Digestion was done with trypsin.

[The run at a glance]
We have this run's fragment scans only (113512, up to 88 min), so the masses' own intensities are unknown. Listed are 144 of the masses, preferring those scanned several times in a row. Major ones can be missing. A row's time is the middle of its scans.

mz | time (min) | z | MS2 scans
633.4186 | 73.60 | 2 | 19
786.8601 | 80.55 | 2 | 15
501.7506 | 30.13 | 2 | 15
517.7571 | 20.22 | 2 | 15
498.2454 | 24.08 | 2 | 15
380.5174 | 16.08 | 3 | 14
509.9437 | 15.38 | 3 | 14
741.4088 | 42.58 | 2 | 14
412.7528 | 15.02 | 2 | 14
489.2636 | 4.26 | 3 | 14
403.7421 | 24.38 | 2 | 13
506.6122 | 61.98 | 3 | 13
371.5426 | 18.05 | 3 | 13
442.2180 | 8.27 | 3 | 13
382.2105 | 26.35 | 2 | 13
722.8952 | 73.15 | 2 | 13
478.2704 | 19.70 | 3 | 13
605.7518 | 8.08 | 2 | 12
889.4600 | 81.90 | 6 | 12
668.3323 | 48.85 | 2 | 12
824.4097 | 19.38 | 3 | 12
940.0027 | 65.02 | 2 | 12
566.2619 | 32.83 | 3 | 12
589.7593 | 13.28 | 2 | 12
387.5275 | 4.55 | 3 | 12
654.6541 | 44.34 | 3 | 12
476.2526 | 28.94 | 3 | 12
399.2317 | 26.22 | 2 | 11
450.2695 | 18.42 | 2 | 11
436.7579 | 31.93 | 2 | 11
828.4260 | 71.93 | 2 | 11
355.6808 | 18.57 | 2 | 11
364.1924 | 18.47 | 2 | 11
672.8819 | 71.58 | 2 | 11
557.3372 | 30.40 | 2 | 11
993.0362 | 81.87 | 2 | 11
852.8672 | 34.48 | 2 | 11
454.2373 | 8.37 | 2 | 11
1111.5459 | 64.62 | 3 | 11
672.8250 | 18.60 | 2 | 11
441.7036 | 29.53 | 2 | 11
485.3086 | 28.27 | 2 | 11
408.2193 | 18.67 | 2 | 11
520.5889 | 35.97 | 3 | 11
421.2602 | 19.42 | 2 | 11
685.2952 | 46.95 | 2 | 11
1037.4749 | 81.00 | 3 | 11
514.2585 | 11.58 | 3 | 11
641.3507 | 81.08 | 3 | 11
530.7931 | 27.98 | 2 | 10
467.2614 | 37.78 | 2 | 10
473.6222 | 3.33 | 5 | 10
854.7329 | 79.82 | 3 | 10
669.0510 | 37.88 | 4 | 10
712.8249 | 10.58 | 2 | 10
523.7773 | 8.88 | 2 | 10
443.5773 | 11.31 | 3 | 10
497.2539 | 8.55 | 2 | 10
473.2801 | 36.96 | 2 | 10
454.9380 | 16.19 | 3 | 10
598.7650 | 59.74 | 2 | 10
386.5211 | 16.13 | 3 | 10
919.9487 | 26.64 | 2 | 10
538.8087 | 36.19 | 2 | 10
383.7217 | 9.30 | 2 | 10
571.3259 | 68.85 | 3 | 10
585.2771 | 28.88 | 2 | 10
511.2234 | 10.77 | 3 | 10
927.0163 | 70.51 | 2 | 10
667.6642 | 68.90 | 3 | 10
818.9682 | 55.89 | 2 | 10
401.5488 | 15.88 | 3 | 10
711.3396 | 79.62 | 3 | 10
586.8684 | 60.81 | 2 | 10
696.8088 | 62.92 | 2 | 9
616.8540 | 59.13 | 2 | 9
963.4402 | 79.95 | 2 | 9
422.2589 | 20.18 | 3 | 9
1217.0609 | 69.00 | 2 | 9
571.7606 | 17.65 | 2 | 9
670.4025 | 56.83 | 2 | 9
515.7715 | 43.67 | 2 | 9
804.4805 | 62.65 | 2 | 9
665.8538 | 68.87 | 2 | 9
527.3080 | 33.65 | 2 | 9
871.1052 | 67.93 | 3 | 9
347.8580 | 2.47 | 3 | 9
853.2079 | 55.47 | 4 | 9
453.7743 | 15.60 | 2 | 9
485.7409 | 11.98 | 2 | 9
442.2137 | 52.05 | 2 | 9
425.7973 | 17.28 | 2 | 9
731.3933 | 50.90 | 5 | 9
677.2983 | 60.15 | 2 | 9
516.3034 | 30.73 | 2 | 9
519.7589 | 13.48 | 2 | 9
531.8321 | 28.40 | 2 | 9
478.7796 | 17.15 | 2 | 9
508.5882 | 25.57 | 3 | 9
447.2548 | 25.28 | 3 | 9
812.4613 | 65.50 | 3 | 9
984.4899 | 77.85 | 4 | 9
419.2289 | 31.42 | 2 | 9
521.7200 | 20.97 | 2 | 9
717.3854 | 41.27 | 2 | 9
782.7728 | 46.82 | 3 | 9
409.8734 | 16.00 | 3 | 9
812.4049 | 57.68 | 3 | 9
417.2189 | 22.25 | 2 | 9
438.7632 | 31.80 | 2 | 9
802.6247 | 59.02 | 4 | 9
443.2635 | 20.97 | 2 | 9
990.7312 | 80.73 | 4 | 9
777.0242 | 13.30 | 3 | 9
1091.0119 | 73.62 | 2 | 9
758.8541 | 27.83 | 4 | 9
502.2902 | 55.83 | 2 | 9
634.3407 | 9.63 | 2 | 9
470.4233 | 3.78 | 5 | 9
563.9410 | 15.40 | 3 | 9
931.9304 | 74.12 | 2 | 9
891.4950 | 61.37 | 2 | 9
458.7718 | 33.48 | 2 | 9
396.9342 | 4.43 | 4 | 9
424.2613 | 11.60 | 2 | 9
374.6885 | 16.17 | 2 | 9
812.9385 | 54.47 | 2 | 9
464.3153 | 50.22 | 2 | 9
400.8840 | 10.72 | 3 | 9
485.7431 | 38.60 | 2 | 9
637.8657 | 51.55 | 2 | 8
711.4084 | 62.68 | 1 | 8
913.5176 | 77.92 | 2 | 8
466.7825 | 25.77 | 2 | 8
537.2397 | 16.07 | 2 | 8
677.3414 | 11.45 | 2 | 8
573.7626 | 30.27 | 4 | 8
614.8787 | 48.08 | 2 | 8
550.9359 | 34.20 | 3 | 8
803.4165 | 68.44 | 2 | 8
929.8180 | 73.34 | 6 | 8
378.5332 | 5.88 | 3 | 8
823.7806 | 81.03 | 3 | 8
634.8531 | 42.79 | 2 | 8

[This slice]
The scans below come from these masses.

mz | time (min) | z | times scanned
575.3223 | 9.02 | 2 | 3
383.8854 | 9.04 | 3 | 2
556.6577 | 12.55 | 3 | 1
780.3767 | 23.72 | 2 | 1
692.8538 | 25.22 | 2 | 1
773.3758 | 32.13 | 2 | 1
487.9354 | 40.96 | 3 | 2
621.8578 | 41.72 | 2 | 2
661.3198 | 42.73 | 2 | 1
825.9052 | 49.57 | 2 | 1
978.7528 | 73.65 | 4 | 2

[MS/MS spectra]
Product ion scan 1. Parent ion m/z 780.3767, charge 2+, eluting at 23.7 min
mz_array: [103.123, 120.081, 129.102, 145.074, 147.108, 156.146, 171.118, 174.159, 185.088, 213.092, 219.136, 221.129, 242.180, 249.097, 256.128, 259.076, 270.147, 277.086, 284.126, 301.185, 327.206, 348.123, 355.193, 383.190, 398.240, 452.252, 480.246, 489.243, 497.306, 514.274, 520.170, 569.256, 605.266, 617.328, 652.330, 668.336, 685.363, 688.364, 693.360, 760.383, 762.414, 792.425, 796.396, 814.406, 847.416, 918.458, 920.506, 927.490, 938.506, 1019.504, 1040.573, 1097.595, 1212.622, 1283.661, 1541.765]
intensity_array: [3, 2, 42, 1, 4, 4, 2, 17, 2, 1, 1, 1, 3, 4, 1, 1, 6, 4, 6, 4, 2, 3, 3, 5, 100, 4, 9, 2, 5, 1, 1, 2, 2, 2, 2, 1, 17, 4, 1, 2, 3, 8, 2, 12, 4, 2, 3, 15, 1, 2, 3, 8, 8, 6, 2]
Sequence: M(ox)EADGLIEPVAQDR
Confidence: very likely, 90%
Explained peaks:
| m/z | ion |
|---|---|
| 259.076 | b2-H2O |
| 277.086 | b2 |
| 284.126 | b3-CH4SO |
| 348.123 | b3 |
| 489.243 | y4 |
| 520.170 | b5 |
| 569.256 | b6-CH4SO |
| 668.336 | y6-NH3 |
| 685.363 | y6 |
| 796.396 | y7-H2O |
| 814.406 | y7 |
| 927.490 | y8 |
| 1040.573 | y9 |
| 1097.595 | y10 |
| 1212.622 | y11 |
| 1283.661 | y12 |

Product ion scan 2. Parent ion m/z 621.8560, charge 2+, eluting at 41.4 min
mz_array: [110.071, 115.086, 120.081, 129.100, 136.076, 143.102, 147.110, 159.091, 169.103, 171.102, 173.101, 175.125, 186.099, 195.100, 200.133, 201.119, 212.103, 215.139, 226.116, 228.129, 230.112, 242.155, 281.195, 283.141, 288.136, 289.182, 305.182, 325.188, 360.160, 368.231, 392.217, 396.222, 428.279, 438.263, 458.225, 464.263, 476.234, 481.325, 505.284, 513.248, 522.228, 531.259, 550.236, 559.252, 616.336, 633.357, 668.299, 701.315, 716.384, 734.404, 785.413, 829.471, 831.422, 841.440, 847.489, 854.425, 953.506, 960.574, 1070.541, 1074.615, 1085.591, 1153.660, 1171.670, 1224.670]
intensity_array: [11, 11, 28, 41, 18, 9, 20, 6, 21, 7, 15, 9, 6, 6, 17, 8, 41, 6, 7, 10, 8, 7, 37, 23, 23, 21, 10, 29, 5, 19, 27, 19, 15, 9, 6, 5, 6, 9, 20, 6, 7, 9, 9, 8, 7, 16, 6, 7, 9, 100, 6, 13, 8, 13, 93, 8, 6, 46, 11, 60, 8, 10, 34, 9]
Sequence: APNLLTQLSGTK
Confidence: near certain, 99%
Explained peaks:
| m/z | ion |
|---|---|
| 147.110 | y1 |
| 212.103 | int(PN) |
| 215.139 | int(LT) |
| 230.112 | int(TQ) |
| 283.141 | b3 |
| 305.182 | y3 |
| 325.188 | int(PNL) |
| 368.231 | a4 |
| 392.217 | y4 |
| 396.222 | b4 |
| 616.336 | y6-NH3 |
| 633.357 | y6 |
| 734.404 | y7 |
| 829.471 | y8-H2O |
| 847.489 | y8 |
| 960.574 | y9 |
| 1074.615 | y10 |
| 1153.660 | y11-H2O |
| 1171.670 | y11 |

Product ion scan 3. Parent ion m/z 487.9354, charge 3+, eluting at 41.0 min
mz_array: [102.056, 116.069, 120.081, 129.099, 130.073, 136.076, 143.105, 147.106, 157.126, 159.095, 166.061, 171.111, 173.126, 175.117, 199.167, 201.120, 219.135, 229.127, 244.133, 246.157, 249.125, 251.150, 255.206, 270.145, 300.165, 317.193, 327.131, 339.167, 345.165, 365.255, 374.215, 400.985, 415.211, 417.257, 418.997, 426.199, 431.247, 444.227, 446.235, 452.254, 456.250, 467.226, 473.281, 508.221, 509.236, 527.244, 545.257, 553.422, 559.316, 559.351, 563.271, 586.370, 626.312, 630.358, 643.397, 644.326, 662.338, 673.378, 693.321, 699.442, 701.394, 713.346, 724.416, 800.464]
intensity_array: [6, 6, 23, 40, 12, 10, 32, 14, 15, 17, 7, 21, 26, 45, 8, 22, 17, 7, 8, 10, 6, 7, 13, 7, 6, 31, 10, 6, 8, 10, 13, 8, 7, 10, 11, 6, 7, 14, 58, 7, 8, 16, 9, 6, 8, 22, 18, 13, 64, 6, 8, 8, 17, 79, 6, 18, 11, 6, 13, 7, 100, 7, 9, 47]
Sequence: VTSSSTVVAALEAAR
Confidence: near certain, 99%
Explained peaks:
| m/z | ion |
|---|---|
| 102.056 | immonium E |
| 171.111 | int(VA) |
| 173.126 | a2 |
| 175.117 | y1 |
| 201.120 | b2 |
| 229.127 | y2-NH3 |
| 246.157 | y2 |
| 270.145 | b3-H2O |
| 300.165 | y3-NH3 |
| 317.193 | y3 |
| 446.235 | y4 |
| 545.257 | b6-H2O |
| 559.316 | y5 |
| 563.271 | b6 |
| 630.358 | y6 |
| 644.326 | b7-H2O |
| 662.338 | b7 |
| 701.394 | y7 |
| 800.464 | y8 |

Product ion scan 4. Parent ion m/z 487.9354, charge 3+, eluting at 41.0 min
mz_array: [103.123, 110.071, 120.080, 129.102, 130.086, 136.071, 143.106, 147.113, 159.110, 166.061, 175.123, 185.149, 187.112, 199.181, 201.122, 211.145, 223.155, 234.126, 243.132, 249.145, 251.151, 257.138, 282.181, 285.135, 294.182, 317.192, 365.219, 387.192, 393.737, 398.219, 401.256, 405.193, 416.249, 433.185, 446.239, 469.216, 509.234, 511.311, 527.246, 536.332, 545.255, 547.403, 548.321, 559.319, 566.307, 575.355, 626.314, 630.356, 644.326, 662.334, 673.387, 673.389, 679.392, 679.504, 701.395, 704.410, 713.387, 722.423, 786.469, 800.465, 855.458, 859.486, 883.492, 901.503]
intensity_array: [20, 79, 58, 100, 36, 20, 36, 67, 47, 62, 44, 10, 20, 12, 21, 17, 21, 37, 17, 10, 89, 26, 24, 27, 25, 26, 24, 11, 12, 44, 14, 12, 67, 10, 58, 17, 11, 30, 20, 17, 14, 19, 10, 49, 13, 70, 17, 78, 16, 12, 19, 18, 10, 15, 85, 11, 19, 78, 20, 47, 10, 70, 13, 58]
The same precursor as scan 3 and at about the same time. The peaks in common include scan 3's b2, b7, y3, y4, y5, y6, y7 and y8.
Sequence: VTSSSTVVAALEAAR
Confidence: near certain, 99%
Explained peaks:
| m/z | ion |
|---|---|
| 201.122 | b2 |
| 317.192 | y3 |
| 446.239 | y4 |
| 545.255 | b6-H2O |
| 559.319 | y5 |
| 630.356 | y6 |
| 644.326 | b7-H2O |
| 662.334 | b7 |
| 701.395 | y7 |
| 800.465 | y8 |

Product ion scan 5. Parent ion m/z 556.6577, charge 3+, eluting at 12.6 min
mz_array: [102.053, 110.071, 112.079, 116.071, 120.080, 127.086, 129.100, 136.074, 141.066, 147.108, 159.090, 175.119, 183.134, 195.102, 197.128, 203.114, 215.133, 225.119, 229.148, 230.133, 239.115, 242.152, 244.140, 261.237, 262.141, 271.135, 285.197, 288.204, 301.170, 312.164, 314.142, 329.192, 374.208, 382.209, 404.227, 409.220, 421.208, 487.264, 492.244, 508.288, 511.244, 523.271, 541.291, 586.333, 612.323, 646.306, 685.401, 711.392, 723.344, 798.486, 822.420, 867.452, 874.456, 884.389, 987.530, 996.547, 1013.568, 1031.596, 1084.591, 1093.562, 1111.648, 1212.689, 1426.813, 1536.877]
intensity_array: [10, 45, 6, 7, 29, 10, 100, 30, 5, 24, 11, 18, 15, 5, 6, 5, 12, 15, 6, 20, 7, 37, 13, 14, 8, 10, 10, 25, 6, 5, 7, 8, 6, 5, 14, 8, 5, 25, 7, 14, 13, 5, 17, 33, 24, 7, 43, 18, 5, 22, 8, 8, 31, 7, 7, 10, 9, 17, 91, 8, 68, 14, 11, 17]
Sequence: IQITKPIYVAHTAGR
Confidence: near certain, 99%
Explained peaks:
| m/z | ion |
|---|---|
| 110.071 | immonium H |
| 136.074 | immonium Y |
| 175.119 | y1 |
| 242.152 | b2 |
| 262.141 | y5-H2O^2+ |
| 374.208 | int(PIY) |
| 404.227 | y4 |
| 409.220 | int(VAHT) |
| 523.271 | y5-H2O |
| 541.291 | y5 |
| 612.323 | y6 |
| 711.392 | y7 |
| 874.456 | y8 |
| 987.530 | y9 |
| 1084.591 | y10 |
| 1212.689 | y11 |
| 1426.813 | y13 |
| 1536.877 | y14-H2O |

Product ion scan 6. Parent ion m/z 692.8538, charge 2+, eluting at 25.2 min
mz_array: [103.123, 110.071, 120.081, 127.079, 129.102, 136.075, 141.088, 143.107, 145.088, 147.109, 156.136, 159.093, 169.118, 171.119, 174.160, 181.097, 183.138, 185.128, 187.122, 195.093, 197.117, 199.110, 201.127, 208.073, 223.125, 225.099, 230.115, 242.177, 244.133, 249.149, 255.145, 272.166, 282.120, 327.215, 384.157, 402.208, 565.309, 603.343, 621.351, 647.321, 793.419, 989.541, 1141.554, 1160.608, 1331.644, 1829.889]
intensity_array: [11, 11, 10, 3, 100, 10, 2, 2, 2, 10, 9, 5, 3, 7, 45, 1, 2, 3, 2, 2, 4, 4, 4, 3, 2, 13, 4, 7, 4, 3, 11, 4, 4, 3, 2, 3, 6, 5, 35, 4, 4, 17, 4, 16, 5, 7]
Sequence: SHGNPVIDYLNR
Confidence: likely, 80%
Close rivals: other, long shot, 20%
Explained peaks:
| m/z | ion |
|---|---|
| 110.071 | immonium H |
| 136.075 | immonium Y |
| 225.099 | b2 |
| 282.120 | b3 |
| 565.309 | y4 |
| 793.419 | y6 |
| 989.541 | y8 |
| 1160.608 | y10 |

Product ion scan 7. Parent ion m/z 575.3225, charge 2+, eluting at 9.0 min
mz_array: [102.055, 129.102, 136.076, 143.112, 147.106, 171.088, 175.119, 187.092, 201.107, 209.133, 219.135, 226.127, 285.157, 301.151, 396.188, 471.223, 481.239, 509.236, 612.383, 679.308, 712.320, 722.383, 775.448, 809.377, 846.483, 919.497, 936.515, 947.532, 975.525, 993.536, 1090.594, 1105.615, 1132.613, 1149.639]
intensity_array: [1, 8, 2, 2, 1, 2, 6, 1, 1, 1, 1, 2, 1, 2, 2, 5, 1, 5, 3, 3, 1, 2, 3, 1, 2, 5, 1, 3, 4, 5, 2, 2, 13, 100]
Sequence: RGTIALYAER
Confidence: near certain, 99%
Explained peaks:
| m/z | ion |
|---|---|
| 102.055 | immonium E |
| 136.076 | immonium Y |
| 175.119 | y1 |
| 612.383 | b6 |
| 722.383 | y6 |
| 775.448 | b7 |
| 846.483 | b8 |
| 919.497 | y8-NH3 |
| 936.515 | y8 |
| 947.532 | a9 |
| 975.525 | b9 |
| 993.536 | y9 |
| 1149.639 | prec |

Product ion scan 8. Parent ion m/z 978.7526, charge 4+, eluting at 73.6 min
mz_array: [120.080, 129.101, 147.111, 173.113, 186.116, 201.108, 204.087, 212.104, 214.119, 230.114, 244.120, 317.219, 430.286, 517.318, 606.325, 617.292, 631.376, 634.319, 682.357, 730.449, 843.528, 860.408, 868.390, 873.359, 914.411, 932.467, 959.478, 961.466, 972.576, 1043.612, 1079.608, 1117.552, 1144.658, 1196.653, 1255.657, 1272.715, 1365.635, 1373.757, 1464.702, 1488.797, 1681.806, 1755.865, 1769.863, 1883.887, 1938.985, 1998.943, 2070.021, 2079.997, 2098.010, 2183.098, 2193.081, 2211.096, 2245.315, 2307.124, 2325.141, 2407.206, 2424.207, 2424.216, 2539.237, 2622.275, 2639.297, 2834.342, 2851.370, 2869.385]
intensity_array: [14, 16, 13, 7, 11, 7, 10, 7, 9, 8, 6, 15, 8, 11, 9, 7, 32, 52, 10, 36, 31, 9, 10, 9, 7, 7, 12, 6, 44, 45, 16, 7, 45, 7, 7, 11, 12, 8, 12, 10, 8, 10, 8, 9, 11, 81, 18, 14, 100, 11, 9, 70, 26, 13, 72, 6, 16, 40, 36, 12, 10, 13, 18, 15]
Sequence: unidentified

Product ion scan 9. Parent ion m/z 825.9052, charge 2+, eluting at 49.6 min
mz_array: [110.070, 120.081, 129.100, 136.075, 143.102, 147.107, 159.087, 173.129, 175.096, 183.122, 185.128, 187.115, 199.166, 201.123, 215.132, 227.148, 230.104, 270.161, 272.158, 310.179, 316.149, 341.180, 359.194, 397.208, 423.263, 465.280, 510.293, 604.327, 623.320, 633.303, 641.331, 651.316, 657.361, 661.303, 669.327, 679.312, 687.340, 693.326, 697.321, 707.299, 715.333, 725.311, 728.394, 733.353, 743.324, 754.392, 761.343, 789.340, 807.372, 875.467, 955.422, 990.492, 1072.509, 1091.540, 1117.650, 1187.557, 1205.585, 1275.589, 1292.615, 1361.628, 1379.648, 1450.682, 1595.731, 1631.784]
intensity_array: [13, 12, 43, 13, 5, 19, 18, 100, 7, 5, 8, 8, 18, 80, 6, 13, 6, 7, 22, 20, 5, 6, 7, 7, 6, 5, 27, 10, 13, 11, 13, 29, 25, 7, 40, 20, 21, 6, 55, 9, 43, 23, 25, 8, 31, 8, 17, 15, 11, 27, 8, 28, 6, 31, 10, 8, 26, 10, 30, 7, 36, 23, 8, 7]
Sequence: SLASSNTDFAFSLYK
Confidence: near certain, 99%
Explained peaks:
| m/z | ion |
|---|---|
| 120.081 | immonium F |
| 136.075 | immonium Y |
| 173.129 | a2 |
| 185.128 | int(LA) |
| 201.123 | b2 |
| 272.158 | b3 |
| 310.179 | y2 |
| 341.180 | b4-H2O |
| 359.194 | b4 |
| 423.263 | y3 |
| 510.293 | y4 |
| 657.361 | y5 |
| 728.394 | y6 |
| 875.467 | y7 |
| 990.492 | y8 |
| 1091.540 | y9 |
| 1205.585 | y10 |
| 1275.589 | y11-NH3 |
| 1292.615 | y11 |
| 1361.628 | y12-H2O |
| 1379.648 | y12 |
| 1450.682 | y13 |

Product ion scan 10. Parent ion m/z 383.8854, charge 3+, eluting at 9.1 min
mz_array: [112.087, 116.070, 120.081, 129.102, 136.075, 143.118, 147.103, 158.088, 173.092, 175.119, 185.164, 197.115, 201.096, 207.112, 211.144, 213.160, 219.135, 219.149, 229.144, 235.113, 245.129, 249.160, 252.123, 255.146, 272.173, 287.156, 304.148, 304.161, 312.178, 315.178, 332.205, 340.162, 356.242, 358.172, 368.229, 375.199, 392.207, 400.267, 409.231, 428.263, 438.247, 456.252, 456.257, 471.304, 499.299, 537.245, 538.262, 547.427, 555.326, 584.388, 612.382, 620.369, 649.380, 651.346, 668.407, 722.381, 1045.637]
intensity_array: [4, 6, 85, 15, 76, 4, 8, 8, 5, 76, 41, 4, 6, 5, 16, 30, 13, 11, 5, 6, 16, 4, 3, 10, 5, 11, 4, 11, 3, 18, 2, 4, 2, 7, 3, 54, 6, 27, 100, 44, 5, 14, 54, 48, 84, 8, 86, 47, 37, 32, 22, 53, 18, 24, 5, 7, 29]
The same neutral mass as scan 7, in a different charge state and at about the same time. Shared peaks include scan 7's b6, y1 and y6.
Sequence: RGTIALYAER
Confidence: near certain, 99%
Explained peaks:
| m/z | ion |
|---|---|
| 112.087 | immonium R-NH3 |
| 136.075 | immonium Y |
| 175.119 | y1 |
| 304.161 | y2 |
| 315.178 | b3 |
| 358.172 | y3-NH3 |
| 375.199 | y3 |
| 400.267 | a4 |
| 409.231 | y7-H2O^2+ |
| 428.263 | b4 |
| 471.304 | a5 |
| 499.299 | b5 |
| 538.262 | y4 |
| 584.388 | a6 |
| 612.382 | b6 |
| 651.346 | y5 |
| 722.381 | y6 |

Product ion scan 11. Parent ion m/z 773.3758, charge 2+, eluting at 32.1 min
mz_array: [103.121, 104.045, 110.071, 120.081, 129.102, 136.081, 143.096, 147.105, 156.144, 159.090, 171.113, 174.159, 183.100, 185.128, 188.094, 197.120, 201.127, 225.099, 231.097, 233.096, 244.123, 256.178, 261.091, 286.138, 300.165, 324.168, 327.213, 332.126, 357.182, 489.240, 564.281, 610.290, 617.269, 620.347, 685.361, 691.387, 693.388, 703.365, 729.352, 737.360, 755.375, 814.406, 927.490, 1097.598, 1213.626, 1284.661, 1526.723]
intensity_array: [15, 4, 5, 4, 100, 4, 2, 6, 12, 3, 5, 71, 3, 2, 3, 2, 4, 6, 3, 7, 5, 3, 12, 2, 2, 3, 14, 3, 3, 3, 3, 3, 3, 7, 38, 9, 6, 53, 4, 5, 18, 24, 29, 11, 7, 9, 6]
Sequence: MEADGLIEPVAQDR isolated at M+2
Confidence: near certain, 99%
Explained peaks:
| m/z | ion |
|---|---|
| 233.096 | a2 |
| 261.091 | b2 |
| 286.138 | int(DGL) |
| 332.126 | b3 |
| 489.240 | y4 |
| 617.269 | b6 |
| 685.361 | y6 |
| 814.406 | y7 |
| 927.490 | y8 |
| 1097.598 | y10 |

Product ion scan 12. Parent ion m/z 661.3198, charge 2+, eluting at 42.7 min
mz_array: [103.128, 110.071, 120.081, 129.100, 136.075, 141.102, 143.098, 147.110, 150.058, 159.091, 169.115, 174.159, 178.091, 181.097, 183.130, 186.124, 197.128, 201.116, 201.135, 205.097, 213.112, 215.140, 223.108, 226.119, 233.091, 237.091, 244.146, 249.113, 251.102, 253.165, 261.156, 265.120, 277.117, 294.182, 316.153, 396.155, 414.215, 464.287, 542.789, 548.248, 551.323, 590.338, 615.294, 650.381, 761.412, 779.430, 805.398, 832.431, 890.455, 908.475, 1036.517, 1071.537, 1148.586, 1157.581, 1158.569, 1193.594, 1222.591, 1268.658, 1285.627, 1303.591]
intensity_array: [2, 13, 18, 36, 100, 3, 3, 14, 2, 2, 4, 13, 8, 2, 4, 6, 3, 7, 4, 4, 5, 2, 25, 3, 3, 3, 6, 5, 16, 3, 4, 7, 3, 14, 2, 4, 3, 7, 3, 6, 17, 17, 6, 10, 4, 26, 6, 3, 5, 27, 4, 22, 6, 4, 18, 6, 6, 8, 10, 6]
Sequence: YSYEEVSGIFK
Confidence: near certain, 99%
Explained peaks:
| m/z | ion |
|---|---|
| 120.081 | immonium F |
| 136.075 | immonium Y |
| 223.108 | a2 |
| 233.091 | b2-H2O |
| 251.102 | b2 |
| 294.182 | y2 |
| 316.153 | int(EVS) |
| 396.155 | b3-H2O |
| 464.287 | y4 |
| 551.323 | y5 |
| 779.430 | y7 |
| 890.455 | y8-H2O |
| 908.475 | y8 |
| 1071.537 | y9 |
| 1158.569 | y10 |

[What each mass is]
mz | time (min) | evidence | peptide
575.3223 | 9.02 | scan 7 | RGTIALYAER
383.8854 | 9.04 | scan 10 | RGTIALYAER
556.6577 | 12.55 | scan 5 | IQITKPIYVAHTAGR
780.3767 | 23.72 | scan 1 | M(ox)EADGLIEPVAQDR
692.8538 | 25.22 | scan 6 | SHGNPVIDYLNR (uncertain)
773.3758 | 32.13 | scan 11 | MEADGLIEPVAQDR isolated at M+2
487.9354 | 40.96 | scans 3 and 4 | VTSSSTVVAALEAAR
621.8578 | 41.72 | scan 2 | APNLLTQLSGTK
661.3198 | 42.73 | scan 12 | YSYEEVSGIFK
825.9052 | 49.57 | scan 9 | SLASSNTDFAFSLYK
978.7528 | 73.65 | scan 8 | unknown